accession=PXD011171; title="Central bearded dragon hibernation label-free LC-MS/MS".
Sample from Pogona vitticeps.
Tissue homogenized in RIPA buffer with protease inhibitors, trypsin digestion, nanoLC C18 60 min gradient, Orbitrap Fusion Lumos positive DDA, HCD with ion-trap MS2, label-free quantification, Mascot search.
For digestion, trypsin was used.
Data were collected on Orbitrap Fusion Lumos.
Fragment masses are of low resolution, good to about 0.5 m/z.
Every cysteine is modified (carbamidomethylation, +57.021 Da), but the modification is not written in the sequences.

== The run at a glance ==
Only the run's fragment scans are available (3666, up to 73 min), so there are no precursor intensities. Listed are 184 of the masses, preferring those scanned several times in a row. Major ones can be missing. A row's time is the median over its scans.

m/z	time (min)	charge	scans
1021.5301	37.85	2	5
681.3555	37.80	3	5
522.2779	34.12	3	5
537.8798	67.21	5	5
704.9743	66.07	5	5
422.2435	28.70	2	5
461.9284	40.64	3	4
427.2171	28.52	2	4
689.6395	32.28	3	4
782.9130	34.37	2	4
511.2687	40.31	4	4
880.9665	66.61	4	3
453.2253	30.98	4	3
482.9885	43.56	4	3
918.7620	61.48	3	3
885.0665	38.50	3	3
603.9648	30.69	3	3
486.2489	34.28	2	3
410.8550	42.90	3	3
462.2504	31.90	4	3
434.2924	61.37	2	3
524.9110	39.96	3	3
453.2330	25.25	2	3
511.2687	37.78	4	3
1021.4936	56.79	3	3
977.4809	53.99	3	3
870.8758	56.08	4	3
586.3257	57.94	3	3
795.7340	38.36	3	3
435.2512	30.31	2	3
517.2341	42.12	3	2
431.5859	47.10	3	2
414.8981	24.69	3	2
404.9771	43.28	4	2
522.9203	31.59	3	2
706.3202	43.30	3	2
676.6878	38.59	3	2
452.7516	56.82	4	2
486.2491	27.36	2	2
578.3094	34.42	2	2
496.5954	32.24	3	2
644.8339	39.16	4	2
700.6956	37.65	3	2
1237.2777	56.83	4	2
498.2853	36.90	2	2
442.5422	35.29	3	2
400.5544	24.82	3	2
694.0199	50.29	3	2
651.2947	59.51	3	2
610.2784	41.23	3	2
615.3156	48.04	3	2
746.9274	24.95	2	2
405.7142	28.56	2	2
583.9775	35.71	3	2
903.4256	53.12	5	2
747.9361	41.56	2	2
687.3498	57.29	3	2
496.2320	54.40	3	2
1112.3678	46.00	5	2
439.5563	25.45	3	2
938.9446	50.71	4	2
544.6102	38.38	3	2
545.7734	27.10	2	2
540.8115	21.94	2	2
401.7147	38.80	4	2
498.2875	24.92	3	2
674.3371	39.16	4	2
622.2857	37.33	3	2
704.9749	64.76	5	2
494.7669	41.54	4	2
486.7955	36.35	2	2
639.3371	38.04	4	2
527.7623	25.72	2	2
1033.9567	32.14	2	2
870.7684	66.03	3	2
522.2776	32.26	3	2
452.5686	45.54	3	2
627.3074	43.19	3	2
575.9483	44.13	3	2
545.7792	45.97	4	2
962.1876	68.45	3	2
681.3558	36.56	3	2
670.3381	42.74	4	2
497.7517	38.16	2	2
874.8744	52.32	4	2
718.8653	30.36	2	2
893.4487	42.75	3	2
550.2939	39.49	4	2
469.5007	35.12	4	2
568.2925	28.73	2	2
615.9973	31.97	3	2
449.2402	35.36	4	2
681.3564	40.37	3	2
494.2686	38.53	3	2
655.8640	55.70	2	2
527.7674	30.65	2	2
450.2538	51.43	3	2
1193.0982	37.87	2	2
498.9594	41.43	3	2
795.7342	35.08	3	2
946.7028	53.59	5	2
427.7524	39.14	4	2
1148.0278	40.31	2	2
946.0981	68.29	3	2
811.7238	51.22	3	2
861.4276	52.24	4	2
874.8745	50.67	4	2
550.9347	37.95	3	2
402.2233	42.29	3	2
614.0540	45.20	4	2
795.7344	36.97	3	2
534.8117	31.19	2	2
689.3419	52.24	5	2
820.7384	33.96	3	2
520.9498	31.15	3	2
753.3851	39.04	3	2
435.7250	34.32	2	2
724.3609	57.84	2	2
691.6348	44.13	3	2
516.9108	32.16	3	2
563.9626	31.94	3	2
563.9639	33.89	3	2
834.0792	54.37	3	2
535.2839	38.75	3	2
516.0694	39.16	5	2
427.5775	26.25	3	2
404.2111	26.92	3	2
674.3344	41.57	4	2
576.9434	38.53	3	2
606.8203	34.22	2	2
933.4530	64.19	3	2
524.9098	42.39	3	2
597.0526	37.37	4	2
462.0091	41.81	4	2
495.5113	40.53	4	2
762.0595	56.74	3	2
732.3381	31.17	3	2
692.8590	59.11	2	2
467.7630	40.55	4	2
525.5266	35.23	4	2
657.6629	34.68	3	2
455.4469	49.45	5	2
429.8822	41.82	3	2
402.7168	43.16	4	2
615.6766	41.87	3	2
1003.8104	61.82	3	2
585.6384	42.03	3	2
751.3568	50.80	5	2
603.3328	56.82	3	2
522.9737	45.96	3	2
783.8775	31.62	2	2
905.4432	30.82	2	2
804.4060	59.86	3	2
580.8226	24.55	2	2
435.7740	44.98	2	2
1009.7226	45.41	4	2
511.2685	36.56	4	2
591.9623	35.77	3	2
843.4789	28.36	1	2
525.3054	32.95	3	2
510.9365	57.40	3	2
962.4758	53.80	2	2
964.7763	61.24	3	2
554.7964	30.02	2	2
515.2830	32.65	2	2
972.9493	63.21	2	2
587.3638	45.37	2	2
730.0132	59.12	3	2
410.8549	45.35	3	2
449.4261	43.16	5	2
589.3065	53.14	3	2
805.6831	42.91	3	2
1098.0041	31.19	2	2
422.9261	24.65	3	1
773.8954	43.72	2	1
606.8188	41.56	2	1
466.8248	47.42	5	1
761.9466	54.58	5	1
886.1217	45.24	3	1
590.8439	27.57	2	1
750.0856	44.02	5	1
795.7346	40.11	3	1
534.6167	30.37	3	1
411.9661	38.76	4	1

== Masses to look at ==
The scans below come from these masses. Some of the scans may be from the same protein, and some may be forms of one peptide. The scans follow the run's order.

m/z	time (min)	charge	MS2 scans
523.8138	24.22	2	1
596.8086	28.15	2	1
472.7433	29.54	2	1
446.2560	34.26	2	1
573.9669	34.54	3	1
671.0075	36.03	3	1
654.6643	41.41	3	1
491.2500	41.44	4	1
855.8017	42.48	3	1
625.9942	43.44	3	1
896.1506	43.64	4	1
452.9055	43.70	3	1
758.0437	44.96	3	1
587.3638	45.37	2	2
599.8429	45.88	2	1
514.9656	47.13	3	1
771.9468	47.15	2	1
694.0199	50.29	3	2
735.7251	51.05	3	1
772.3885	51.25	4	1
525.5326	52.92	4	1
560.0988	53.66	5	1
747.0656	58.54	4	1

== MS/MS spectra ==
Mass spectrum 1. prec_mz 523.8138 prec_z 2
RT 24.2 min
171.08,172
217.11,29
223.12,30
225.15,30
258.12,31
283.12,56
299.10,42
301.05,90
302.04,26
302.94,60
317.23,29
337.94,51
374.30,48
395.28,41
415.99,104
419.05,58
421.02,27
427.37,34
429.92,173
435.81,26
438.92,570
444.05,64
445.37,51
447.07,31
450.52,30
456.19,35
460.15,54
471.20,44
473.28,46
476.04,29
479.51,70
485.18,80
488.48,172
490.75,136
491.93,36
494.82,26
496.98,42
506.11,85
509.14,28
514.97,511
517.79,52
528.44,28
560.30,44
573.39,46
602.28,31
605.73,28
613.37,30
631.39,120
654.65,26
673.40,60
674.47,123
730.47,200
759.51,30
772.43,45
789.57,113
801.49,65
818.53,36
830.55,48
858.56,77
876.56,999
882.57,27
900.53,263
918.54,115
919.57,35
Fragment matches: {"b2": 171.08, "b3": 258.12, "y3": 317.23, "y4-H2O": 427.37, "y8-H2O++": 429.92, "y8++": 438.92, "y4": 445.37, "b5-H2O": 456.19, "y9++": 488.48, "precursor-H2O++": 514.97, "y5": 573.39, "b6": 602.28, "y6": 674.47, "b7": 730.47, "y7": 789.57, "b8": 801.49, "y8-H2O": 858.56, "y8": 876.56, "b9-H2O": 882.57, "b9": 900.53}
Candidate: AVSDTKKAVK
Confidence in the match: almost certain, 99%

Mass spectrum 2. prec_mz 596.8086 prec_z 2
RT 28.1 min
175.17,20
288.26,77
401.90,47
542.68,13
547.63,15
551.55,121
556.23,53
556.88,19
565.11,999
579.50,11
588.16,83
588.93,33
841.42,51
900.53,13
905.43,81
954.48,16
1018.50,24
Fragment matches: {"y1": 175.17, "y2": 288.26, "y6++": 401.90, "precursor-H2O++": 588.16, "y7-NH3": 900.53, "b7": 905.43, "b8": 1018.50}
Candidate: M[Oxidation]KDRTQELR
Confidence in the match: almost certain, 99%

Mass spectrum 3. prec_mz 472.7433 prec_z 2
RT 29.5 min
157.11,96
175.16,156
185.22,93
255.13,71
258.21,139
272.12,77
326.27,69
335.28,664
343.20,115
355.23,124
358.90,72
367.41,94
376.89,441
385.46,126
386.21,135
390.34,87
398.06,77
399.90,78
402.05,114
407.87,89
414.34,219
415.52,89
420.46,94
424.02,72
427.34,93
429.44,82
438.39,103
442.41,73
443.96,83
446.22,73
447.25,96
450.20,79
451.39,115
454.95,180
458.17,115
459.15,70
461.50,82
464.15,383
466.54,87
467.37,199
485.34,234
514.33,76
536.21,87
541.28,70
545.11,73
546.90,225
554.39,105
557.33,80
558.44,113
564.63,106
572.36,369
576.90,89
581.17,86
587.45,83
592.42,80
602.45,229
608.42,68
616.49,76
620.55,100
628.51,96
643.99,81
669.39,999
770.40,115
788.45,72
Fragment matches: {"b2-H2O or y1-H2O": 157.11, "y1 or b2": 175.16, "y2-NH3": 255.13, "b3-H2O": 258.21, "y2": 272.12, "y7++": 335.28, "y3": 343.20, "b4-H2O": 355.23, "y8-H2O++": 376.89, "y4": 414.34, "y9++": 429.44, "precursor-H2O++": 464.15, "y5": 485.34, "y6-H2O": 554.39, "y6": 572.36, "b7": 602.45, "y7": 669.39, "b9 or y8": 770.40}
Candidate: SSTPSAAAPR
Confidence in the match: almost certain, 99%

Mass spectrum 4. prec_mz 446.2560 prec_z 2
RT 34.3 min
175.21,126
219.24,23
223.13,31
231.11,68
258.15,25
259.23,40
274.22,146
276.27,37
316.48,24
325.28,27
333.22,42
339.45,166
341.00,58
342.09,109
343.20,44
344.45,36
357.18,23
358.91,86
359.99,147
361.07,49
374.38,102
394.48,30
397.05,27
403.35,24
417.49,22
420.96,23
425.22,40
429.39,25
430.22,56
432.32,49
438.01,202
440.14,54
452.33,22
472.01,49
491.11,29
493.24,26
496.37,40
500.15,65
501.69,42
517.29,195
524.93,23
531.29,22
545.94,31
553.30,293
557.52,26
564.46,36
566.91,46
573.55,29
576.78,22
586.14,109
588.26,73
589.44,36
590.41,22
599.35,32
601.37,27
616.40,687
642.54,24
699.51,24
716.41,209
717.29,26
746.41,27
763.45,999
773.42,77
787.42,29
Fragment matches: none
Candidate: no reliable match

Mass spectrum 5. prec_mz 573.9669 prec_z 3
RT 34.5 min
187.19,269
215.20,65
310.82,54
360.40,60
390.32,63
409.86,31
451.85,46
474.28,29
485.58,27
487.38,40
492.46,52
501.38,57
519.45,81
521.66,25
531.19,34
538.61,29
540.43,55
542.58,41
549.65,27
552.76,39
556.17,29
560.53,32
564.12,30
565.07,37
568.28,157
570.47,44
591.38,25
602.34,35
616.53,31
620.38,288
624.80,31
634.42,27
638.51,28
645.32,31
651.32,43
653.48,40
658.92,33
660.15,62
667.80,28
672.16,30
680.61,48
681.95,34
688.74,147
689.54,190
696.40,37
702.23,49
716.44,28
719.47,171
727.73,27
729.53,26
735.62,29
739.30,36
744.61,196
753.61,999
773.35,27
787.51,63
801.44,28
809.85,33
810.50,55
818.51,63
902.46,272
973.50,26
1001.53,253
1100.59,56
Fragment matches: {"a2": 187.19, "b2": 215.20, "y3": 390.32, "y7++": 409.86, "b8++": 451.85, "y8++": 474.28, "y4": 519.45, "precursor-H2O+++": 568.28, "y5-H2O": 602.34, "y5": 620.38, "y11++": 638.51, "y12++": 688.74, "b6": 716.44, "y6": 719.47, "y13-H2O++": 744.61, "y13++": 753.61, "b7": 773.35, "b14++": 787.51, "y7": 818.51, "b8": 902.46, "b9": 1001.53, "b10": 1100.59}
Candidate: TIETRDGEVVTESRK
Confidence in the match: almost certain, 99%

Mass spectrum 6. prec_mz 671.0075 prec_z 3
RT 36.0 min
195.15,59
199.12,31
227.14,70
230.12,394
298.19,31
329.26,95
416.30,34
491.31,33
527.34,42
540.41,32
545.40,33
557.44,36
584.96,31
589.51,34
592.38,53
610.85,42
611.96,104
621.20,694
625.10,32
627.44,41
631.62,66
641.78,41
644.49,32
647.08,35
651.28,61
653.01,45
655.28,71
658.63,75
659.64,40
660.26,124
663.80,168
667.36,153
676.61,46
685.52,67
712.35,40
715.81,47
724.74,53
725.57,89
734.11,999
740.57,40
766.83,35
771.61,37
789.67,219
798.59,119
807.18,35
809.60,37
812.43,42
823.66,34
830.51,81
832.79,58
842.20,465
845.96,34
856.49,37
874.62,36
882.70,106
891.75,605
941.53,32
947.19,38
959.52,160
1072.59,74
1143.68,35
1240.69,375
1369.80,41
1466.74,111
Fragment matches: {"b2": 230.12, "b3": 329.26, "b4": 416.30, "y4": 491.31, "b5": 545.40, "y5": 592.38, "y11-H2O++": 611.96, "y11++": 621.20, "b12++": 641.78, "y12++": 685.52, "y6-NH3": 712.35, "y13++": 734.11, "y14-H2O++": 789.67, "y14++": 798.59, "y7-H2O": 812.43, "y7": 830.51, "y15++": 842.20, "b16-H2O++": 845.96, "y16-H2O++": 882.70, "y16++": 891.75, "y8-H2O": 941.53, "y8": 959.52, "y9": 1072.59, "y10": 1143.68, "y11": 1240.69, "y12": 1369.80, "y13": 1466.74}
Candidate: TQVSEPEPAIETHTSTRK
Confidence in the match: almost certain, 99%

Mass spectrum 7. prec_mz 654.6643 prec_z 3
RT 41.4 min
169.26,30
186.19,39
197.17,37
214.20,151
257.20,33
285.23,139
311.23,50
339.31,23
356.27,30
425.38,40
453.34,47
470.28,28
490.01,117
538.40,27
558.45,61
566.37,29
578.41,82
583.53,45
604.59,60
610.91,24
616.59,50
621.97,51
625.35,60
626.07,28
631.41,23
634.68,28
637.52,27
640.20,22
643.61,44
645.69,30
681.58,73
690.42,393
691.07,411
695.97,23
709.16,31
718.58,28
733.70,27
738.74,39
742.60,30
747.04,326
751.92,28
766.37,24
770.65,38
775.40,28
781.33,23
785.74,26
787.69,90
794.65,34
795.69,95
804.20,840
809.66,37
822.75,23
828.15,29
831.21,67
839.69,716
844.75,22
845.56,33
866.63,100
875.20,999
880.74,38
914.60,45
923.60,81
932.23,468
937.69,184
Fragment matches: {"a2": 186.19, "b2-NH3": 197.17, "b2": 214.20, "a3": 257.20, "b3": 285.23, "b4": 356.27, "b5": 470.28, "y8++": 490.01, "b6-NH3": 566.37, "y5": 578.41, "y10++": 604.59, "y12++": 690.42, "y13++": 747.04, "y14++": 804.20, "y15++": 839.69, "y16++": 875.20, "y17++": 932.23}
Candidate: VNAANIATNDERDKFAGR
Confidence in the match: almost certain, 99%

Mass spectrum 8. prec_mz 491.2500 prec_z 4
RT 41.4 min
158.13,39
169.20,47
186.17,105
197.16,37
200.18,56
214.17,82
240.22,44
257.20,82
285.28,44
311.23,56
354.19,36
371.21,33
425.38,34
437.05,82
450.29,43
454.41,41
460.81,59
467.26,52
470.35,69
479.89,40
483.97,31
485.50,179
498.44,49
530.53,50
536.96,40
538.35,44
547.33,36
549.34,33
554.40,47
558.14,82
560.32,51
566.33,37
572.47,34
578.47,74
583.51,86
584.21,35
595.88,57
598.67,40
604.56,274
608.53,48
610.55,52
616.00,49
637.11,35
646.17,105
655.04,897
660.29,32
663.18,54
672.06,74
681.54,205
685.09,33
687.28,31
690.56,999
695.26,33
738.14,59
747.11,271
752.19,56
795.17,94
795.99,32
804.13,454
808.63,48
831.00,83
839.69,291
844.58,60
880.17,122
Same neutral mass as scan 7, in a different charge state and at about the same time. Shared peaks include that scan's b2, b5, y5, y10++, y12++, y13++, y14++ and y15++.
Fragment matches: {"a2": 186.17, "b2": 214.17, "a3": 257.20, "y11+++": 437.05, "y4": 450.29, "b5": 470.35, "y9++": 547.33, "y5": 578.47, "b6": 583.51, "y10++": 604.56, "y11-H2O++": 646.17, "y11++": 655.04, "y12-H2O++": 681.54, "y12++": 690.56, "y13++": 747.11, "y14-H2O++": 795.17, "y14++": 804.13, "y15++": 839.69}
Candidate: VNAANIATNDERDKFAGR
Confidence in the match: almost certain, 99%

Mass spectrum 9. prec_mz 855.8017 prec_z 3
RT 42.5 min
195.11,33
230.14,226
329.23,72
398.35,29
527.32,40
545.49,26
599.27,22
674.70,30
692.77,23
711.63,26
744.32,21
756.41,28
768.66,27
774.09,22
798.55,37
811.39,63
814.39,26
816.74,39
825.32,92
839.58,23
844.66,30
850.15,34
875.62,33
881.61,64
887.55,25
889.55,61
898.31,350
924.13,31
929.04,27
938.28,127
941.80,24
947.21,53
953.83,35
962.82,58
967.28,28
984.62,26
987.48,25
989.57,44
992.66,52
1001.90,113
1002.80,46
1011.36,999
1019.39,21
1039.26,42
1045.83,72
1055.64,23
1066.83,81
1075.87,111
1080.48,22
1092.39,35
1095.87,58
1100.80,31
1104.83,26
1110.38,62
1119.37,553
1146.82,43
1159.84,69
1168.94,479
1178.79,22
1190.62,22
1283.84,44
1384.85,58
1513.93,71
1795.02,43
Against scan 6, the neutral mass is about 554.38 Da heavier. The peaks in common include scan 6's b2 and b3. Shifted by that mass: that scan's y4 to 1045.83 (y9 here), y5 to 1146.82 (y10 here), y7 to 1384.85 (y12 here), y8 to 1513.93 (y13 here), y11 to 1795.02 (y16 here).
Fragment matches: {"b2": 230.14, "b3": 329.23, "b5-H2O": 527.32, "y7-H2O": 839.58, "y16++": 898.31, "b17-H2O++": 924.13, "y17++": 962.82, "y18++": 1011.36, "y9": 1045.83, "y19-H2O++": 1066.83, "y19++": 1075.87, "y20++": 1119.37, "y10": 1146.82, "y21++": 1168.94, "y11": 1283.84, "y12": 1384.85, "y13": 1513.93, "y16": 1795.02}
Candidate: TQVSEPEPAIETHTSTRKTVLIK
Confidence in the match: almost certain, 99%

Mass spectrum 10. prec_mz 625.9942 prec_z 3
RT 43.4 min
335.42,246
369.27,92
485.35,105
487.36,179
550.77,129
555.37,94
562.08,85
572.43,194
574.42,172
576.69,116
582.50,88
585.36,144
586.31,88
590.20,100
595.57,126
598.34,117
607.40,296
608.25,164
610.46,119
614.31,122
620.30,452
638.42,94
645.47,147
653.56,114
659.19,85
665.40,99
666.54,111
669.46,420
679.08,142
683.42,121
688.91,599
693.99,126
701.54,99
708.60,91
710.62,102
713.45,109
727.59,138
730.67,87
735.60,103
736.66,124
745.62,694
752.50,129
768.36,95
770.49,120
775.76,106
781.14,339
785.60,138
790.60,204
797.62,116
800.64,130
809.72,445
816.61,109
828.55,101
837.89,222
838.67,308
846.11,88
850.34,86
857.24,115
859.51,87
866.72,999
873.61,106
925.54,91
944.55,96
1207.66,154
Compared with scan 3, the neutral mass is about 931.49 Da heavier. Recurring here: scan 3's y5, y6, y7 and y7++.
Fragment matches: {"y7++": 335.42, "b6-H2O": 369.27, "y5": 485.35, "y11++": 550.77, "y6-NH3": 555.37, "y6": 572.43, "y12++ or y19+++": 607.40, "precursor-H2O+++": 620.30, "y7": 669.46, "y13++": 688.91, "y14++": 745.62, "y8-H2O": 752.50, "y8": 770.49, "y15++": 781.14, "y16++": 809.72, "y17++": 837.89, "y18++": 866.72, "y10": 944.55, "b13": 1207.66}
Candidate: GSGGGALYLRSSTPSAAAPR
Confidence in the match: almost certain, 99%

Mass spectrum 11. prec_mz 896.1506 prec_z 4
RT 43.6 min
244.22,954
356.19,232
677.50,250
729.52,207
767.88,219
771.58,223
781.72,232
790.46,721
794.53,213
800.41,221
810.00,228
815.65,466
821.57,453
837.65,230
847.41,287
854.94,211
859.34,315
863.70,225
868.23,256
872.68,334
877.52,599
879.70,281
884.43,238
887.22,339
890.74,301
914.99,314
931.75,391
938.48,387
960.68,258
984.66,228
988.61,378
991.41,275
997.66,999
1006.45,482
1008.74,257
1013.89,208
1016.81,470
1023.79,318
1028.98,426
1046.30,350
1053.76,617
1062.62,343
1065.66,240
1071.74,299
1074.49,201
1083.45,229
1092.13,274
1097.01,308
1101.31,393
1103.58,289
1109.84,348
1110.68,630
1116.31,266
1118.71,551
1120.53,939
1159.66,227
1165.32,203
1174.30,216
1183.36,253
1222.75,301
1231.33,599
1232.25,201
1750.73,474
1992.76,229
Fragment matches: {"y2": 244.22, "b7": 677.50, "y7 or b8": 790.46, "y23+++": 821.57, "y16++": 868.23, "y8 or b9": 877.52, "y26+++ or b27+++": 931.75, "b10-H2O or y19-H2O++": 988.61, "y9": 991.41, "y19++": 997.66, "b10": 1006.45, "y20++": 1053.76, "y10": 1062.62, "y30+++": 1065.66, "b11-NH3": 1103.58, "b21++": 1116.31, "y21++": 1118.71, "b11": 1120.53, "y22-H2O++": 1174.30, "y22++": 1183.36, "y23++": 1231.33}
Candidate: STAKSSDISENPEELGSDRINSSDANSGDCVDPK
Confidence in the match: almost certain, 99%

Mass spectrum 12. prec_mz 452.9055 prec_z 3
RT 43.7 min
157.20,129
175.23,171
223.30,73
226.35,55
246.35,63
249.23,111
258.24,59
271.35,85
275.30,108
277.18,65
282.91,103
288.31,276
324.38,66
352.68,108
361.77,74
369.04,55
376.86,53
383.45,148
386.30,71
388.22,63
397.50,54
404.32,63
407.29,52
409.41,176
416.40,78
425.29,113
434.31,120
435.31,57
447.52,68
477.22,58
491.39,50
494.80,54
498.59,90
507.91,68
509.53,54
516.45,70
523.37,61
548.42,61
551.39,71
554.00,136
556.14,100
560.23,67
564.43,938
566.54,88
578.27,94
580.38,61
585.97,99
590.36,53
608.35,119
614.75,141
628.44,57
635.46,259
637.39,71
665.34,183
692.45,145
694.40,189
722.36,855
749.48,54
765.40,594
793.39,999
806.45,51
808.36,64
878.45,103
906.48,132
Fragment matches: {"y1-H2O": 157.20, "y1": 175.23, "y4++": 282.91, "y2": 288.31, "b8-H2O++": 352.68, "b8++": 361.77, "b3": 407.29, "y3-NH3": 434.31, "b5": 551.39, "y11++": 554.00, "y4": 564.43, "b6-H2O": 590.36, "b6": 608.35, "y5": 635.46, "b7": 665.34, "y6": 692.45, "b8": 722.36, "y7": 749.48, "b9": 793.39, "y8": 806.45, "b10": 906.48}
Candidate: SYRGSGGGALYLR
Confidence in the match: almost certain, 99%

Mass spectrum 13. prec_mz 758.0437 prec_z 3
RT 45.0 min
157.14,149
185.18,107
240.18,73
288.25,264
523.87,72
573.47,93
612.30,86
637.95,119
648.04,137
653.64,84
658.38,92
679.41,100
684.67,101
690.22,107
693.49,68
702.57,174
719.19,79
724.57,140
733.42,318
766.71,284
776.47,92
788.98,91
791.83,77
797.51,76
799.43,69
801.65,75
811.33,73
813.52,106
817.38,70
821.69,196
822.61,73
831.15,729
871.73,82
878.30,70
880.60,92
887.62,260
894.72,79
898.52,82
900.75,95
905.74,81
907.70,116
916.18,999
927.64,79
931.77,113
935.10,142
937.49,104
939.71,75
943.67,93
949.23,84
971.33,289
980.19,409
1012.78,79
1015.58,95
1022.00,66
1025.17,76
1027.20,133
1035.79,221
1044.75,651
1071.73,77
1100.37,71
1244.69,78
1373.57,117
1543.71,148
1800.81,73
Fragment matches: {"a2 or y1-H2O": 157.14, "b2": 185.18, "y2": 288.25, "y9++": 523.87, "y10++": 573.47, "b6": 612.30, "y11++": 637.95, "y12-H2O++": 693.49, "y12++": 702.57, "y13++": 766.71, "y14++": 831.15, "y15++": 887.62, "y16++": 916.18, "y17++": 980.19, "y18-H2O++": 1035.79, "y18++": 1044.75}
Candidate: AIEQGIEQEEVQNRSSADLR
Confidence in the match: almost certain, 99%

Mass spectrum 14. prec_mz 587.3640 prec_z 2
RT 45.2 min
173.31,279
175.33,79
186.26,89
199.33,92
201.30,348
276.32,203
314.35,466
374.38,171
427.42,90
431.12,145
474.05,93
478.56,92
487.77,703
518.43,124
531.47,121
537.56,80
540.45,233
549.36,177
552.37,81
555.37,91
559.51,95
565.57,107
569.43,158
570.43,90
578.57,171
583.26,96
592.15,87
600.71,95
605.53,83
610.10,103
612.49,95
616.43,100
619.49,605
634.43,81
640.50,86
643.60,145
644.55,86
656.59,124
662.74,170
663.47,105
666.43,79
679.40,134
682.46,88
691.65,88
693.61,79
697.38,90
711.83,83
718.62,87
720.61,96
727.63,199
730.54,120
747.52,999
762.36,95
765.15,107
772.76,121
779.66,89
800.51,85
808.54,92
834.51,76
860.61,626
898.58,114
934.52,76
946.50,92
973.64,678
Fragment matches: {"a2": 173.31, "y1": 175.33, "b2": 201.30, "y2": 276.32, "b3": 314.35, "y6++": 374.38, "b4": 427.42, "y7++": 431.12, "y8++": 487.77, "y4": 518.43, "b5-H2O": 537.56, "precursor-H2O++": 578.57, "y5": 619.49, "b6": 656.59, "y6-NH3": 730.54, "y6": 747.52, "y7": 860.61, "y8": 973.64}
Candidate: TVLIKTIETR
Confidence in the match: almost certain, 99%

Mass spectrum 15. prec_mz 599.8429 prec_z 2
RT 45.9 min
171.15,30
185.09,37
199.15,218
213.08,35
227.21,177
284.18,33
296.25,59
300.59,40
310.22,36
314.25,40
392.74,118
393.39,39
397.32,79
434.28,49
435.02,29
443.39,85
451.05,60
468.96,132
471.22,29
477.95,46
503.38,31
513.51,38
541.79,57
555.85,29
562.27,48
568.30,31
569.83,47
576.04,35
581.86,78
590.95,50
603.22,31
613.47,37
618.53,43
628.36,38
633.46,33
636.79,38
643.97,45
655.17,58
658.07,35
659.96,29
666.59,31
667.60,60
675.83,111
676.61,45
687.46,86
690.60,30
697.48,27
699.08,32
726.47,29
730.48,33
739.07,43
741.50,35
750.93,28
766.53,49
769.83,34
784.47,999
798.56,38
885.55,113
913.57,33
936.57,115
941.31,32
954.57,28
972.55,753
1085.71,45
Fragment matches: {"a2": 199.15, "b2": 227.21, "b3-H2O": 296.25, "b3": 314.25, "y8++": 392.74, "b4-H2O": 397.32, "y9++": 443.39, "y5": 503.38, "y7": 687.46, "y8-H2O": 766.53, "y8": 784.47, "y9": 885.55, "y10-H2O": 954.57, "y10": 972.55, "y11": 1085.71}
Candidate: LLSTPSPGASLR
Confidence in the match: almost certain, 99%

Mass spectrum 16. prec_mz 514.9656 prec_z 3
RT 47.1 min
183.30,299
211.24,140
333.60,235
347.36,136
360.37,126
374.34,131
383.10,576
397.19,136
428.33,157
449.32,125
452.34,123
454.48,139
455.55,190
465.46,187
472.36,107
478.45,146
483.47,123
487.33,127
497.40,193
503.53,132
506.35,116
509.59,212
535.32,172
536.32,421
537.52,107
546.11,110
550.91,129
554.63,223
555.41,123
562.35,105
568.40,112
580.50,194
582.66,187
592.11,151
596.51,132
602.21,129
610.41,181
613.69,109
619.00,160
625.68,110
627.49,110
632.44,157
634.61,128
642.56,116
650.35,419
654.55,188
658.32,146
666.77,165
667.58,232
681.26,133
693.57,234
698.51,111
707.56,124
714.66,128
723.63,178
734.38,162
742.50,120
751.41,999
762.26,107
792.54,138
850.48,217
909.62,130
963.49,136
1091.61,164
Fragment matches: {"b2": 211.24, "b6++": 347.36, "y4": 449.32, "b4": 452.34, "y5": 536.32, "b5": 580.50, "y11++": 610.41, "y6": 650.35, "b6": 693.57, "y13++": 723.63, "y7-NH3": 734.38, "y7": 751.41, "b7": 792.54, "y8": 850.48, "y9": 963.49, "y10": 1091.61}
Candidate: PILKQLVTNSTNSK
Confidence in the match: almost certain, 99%

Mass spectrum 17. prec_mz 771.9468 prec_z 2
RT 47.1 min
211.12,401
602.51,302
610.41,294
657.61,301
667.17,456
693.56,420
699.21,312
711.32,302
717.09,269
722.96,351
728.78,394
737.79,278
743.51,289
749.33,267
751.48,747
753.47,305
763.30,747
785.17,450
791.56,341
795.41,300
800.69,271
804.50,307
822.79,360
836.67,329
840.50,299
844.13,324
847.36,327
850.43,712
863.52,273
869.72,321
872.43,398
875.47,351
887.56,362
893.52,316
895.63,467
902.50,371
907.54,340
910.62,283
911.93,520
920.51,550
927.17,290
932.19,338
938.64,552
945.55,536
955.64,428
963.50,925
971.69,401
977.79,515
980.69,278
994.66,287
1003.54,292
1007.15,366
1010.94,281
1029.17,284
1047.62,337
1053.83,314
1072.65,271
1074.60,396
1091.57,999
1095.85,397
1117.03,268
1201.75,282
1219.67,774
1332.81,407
Same neutral mass as scan 16, at another charge and at about the same time. Recurring here: that scan's b2, b6, y7, y8, y9, y10 and y11++.
Fragment matches: {"b2": 211.12, "y11++": 610.41, "y12++": 667.17, "b6": 693.56, "y7": 751.48, "precursor-H2O++": 763.30, "y8": 850.43, "b8": 893.52, "y9": 963.50, "y10": 1091.57, "y11-H2O": 1201.75, "y11": 1219.67, "y12": 1332.81}
Candidate: PILKQLVTNSTNSK
Confidence in the match: almost certain, 99%

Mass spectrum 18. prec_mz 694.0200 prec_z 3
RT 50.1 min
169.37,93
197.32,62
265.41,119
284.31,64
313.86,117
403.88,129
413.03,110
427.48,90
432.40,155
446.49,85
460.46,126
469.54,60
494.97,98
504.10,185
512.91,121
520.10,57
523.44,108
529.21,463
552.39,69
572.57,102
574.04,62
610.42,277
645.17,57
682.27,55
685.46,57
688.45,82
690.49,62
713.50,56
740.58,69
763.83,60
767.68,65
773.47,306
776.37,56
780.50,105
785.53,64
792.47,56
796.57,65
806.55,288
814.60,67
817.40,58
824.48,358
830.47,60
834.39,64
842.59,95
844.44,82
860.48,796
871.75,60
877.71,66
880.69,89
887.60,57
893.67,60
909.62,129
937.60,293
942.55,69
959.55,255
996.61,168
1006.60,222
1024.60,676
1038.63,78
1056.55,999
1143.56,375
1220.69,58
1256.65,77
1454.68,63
Fragment matches: {"b5++": 265.41, "b6++": 313.86, "b8++": 413.03, "b4": 432.40, "b9-H2O++": 460.46, "b9++": 469.54, "b10-H2O++": 504.10, "b10++": 512.91, "y5": 523.44, "y10++": 529.21, "b11-H2O++": 552.39, "y11++": 572.57, "y6": 610.42, "precursor-H2O+++": 688.45, "y7": 773.47, "y15++": 776.37, "a8": 796.57, "b8-H2O": 806.55, "b8": 824.48, "y17-H2O++": 844.44, "y8": 860.48, "a9": 909.62, "b9": 937.60, "y9-NH3": 942.55, "y9": 959.55, "a10": 996.61, "b10-H2O": 1006.60, "b10": 1024.60, "y10-H2O": 1038.63, "y10": 1056.55, "y11": 1143.56, "b12": 1220.69, "y12": 1256.65, "y14": 1454.68}
Candidate: RAFGPPPTLSPVSYSSSSSR
Confidence in the match: almost certain, 99%

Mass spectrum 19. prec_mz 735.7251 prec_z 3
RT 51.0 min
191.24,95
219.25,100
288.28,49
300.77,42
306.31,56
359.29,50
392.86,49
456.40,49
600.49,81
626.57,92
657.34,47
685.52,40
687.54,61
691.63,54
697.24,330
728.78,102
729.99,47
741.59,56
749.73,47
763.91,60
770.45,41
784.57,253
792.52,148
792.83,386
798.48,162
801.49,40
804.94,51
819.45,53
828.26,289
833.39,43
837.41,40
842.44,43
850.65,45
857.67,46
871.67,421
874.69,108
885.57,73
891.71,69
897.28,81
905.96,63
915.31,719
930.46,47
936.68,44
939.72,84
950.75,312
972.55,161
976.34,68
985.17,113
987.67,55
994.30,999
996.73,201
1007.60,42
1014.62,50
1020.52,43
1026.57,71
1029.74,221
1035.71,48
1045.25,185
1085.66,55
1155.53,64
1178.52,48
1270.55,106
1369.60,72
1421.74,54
Relative to scan 15, the neutral mass is about 1006.48 Da heavier. Recurring here: scan 15's y7, y8, y8++, y9, y10 and y11.
Fragment matches: {"a2": 191.24, "b2": 219.25, "y6++": 300.77, "b3": 306.31, "b4-H2O": 359.29, "y8++": 392.86, "y6": 600.49, "y7": 687.54, "y14++": 728.78, "y8": 784.57, "y16++": 792.83, "y17++": 828.26, "y18++": 871.67, "y9": 885.57, "y19++": 915.31, "y20++": 950.75, "y10": 972.55, "y21-H2O++": 985.17, "y21++": 994.30, "b11": 1007.60, "y22++": 1029.74, "y11": 1085.66, "b15": 1421.74}
Candidate: FASASSAGATRLLSTPSPGASLR
Confidence in the match: almost certain, 99%

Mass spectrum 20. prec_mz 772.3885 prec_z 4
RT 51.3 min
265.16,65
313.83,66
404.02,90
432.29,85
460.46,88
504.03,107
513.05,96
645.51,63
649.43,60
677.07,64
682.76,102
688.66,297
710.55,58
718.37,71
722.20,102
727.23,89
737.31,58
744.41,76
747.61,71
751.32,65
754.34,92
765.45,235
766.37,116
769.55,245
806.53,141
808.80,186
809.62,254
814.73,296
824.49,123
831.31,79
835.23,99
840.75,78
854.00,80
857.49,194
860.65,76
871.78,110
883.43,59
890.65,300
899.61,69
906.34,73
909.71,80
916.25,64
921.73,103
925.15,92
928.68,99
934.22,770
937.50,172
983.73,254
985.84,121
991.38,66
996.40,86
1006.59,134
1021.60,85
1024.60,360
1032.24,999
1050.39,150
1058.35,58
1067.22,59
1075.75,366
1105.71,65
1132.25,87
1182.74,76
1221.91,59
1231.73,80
Compared with scan 18, the neutral mass is about 1006.49 Da heavier. Shared peaks include scan 18's b4, b5++, b6++, b8, b9, b10 and b10++. Moved by the same mass, divided by the ion's charge: that scan's y10++ to 1032.24 (y21++ here), y11++ to 1075.75 (y22++ here).
Fragment matches: {"b5++": 265.16, "b6++": 313.83, "b4": 432.29, "b10++": 513.05, "y7": 649.43, "y21+++": 688.66, "y15++": 722.20, "y16++": 765.45, "b8-H2O": 806.53, "y17++": 808.80, "b8": 824.49, "b17-H2O++": 857.49, "b26+++": 871.78, "y18++": 890.65, "y19-H2O++": 925.15, "y19++": 934.22, "b9": 937.50, "y20++": 983.73, "b10-H2O": 1006.59, "b10": 1024.60, "y21++": 1032.24, "y22++": 1075.75, "y24++": 1182.74}
Candidate: RAFGPPPTLSPVSYSSSSSRFASASSAGATR
Confidence in the match: almost certain, 99%

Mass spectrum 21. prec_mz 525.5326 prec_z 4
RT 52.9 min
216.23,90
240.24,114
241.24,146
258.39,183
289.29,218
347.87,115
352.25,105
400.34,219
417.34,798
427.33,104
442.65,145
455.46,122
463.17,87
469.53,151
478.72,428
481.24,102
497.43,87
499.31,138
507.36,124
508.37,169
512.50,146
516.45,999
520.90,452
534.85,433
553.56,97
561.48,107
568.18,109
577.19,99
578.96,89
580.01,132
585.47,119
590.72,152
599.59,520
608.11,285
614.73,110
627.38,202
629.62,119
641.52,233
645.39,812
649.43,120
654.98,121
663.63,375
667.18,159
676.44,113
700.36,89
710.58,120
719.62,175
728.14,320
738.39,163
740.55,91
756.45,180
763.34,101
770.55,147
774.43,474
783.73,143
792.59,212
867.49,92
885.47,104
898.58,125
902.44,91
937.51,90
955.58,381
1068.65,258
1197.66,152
Fragment matches: {"b2": 216.23, "y2": 289.29, "y3": 417.34, "b9++": 478.72, "y4-NH3": 499.31, "y4 or y8++": 516.45, "b10++": 534.85, "b11++": 599.59, "y5-H2O": 627.38, "b6": 641.52, "y5": 645.39, "b12++": 663.63, "b13++": 728.14, "y6-H2O": 756.45, "b7": 770.55, "y6": 774.43, "b14++": 792.59, "y7-NH3": 885.47, "b8": 898.58, "y7": 902.44, "b9": 955.58, "b10": 1068.65, "b11": 1197.66}
Candidate: SKLKAIEQGIEQEEVQNR
Confidence in the match: almost certain, 99%

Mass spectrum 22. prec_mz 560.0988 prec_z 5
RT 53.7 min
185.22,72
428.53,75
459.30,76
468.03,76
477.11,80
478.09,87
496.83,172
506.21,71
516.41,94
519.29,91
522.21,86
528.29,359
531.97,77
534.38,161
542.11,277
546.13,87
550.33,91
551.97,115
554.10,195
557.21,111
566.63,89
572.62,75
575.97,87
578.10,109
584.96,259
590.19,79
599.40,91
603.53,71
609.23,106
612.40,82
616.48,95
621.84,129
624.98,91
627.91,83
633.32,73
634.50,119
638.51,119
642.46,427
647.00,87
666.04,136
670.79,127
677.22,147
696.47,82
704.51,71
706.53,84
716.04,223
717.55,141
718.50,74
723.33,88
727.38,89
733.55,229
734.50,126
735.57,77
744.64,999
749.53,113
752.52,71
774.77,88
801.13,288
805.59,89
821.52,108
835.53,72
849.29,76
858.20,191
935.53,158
Fragment matches: {"y13+++": 496.83, "y9++": 528.29, "b11++": 542.11, "y15+++": 572.62, "y10++": 584.96, "y11++": 642.46, "y12++": 716.04, "y13++": 744.64, "y14++": 801.13, "b9": 821.52, "y15++": 858.20, "b10": 935.53}
Candidate: VLRPPGGGSNFNLGFDLPKEQQGGRR
Confidence in the match: highly likely, 90%

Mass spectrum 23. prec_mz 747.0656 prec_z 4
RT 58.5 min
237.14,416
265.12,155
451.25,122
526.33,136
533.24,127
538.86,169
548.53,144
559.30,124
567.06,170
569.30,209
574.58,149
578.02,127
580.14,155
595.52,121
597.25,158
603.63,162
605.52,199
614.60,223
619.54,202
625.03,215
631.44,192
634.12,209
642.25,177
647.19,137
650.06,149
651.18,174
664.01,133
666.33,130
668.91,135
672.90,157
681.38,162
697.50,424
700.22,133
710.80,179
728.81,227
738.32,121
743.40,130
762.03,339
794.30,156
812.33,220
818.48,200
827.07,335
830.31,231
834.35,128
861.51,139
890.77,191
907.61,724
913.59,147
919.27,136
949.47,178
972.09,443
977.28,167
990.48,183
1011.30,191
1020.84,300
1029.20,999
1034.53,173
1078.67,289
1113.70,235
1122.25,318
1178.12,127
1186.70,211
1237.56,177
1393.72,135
Fragment matches: {"a2": 237.14, "b2": 265.12, "b4": 451.25, "y4": 526.33, "y14+++": 605.52, "y9++": 619.54, "y10++": 668.91, "y11++": 697.50, "b6": 743.40, "y12++": 762.03, "b7-H2O": 812.33, "y6": 818.48, "y13++": 827.07, "b7": 830.31, "y14++": 907.61, "y7": 949.47, "y15++": 972.09, "y16++": 1029.20, "y17++": 1078.67, "y18++": 1122.25, "y19++": 1186.70, "y9": 1237.56, "y11": 1393.72}
Candidate: TYADYESVNECMEGVCKMYEEHLK
Confidence in the match: almost certain, 99%

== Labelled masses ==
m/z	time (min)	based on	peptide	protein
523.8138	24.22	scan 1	AVSDTKKAVK	STX1B
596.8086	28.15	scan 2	M[Oxidation]KDRTQELR	STX1B
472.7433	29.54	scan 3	SSTPSAAAPR	PRPH
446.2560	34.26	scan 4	unassigned	-
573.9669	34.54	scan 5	TIETRDGEVVTESRK	PRPH
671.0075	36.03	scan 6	TQVSEPEPAIETHTSTRK	PRPH
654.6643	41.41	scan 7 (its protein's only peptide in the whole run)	VNAANIATNDERDKFAGR	ATP1B2 (rests on one peptide)
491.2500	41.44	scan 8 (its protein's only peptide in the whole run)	VNAANIATNDERDKFAGR	ATP1B2 (rests on one peptide)
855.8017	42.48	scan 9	TQVSEPEPAIETHTSTRKTVLIK	PRPH
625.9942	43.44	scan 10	GSGGGALYLRSSTPSAAAPR	PRPH
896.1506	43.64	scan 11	STAKSSDISENPEELGSDRINSSDANSGDCVDPK	JPT1
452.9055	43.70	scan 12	SYRGSGGGALYLR	PRPH
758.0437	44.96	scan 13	AIEQGIEQEEVQNRSSADLR	STX1B
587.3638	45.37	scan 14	TVLIKTIETR	PRPH
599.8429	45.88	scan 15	LLSTPSPGASLR	PRPH
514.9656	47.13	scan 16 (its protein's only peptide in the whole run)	PILKQLVTNSTNSK	CDC42EP4 (rests on one peptide)
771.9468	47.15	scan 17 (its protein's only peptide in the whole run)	PILKQLVTNSTNSK	CDC42EP4 (rests on one peptide)
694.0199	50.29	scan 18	RAFGPPPTLSPVSYSSSSSR	PRPH
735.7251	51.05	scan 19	FASASSAGATRLLSTPSPGASLR	PRPH
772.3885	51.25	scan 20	RAFGPPPTLSPVSYSSSSSRFASASSAGATR	PRPH
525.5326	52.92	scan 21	SKLKAIEQGIEQEEVQNR	STX1B
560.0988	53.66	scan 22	VLRPPGGGSNFNLGFDLPKEQQGGRR	JPT1
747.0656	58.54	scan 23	TYADYESVNECMEGVCKMYEEHLK	ERH

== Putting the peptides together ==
- Scans 1, 2, 13 and 21: 4 peptides of Syntaxin-1B (STX1B, A0A6J0UUL9). These scans cover residues 1-9, 90-113 and 246-255 of its 288 residues.
- Scans 3, 5, 6, 9, 10, 12, 14, 15, 18, 19 and 20: 11 peptides of Peripherin isoform X2 (PRPH, A0A6J0SYJ0). These scans cover residues 11-76 and 427-464 of its 472 residues.
- Scans 11 and 22: 2 peptides of Jupiter microtubule associated homolog 1 (JPT1, A0A6J0UMN9). These scans cover residues 20-45 and 66-99 of its 155 residues.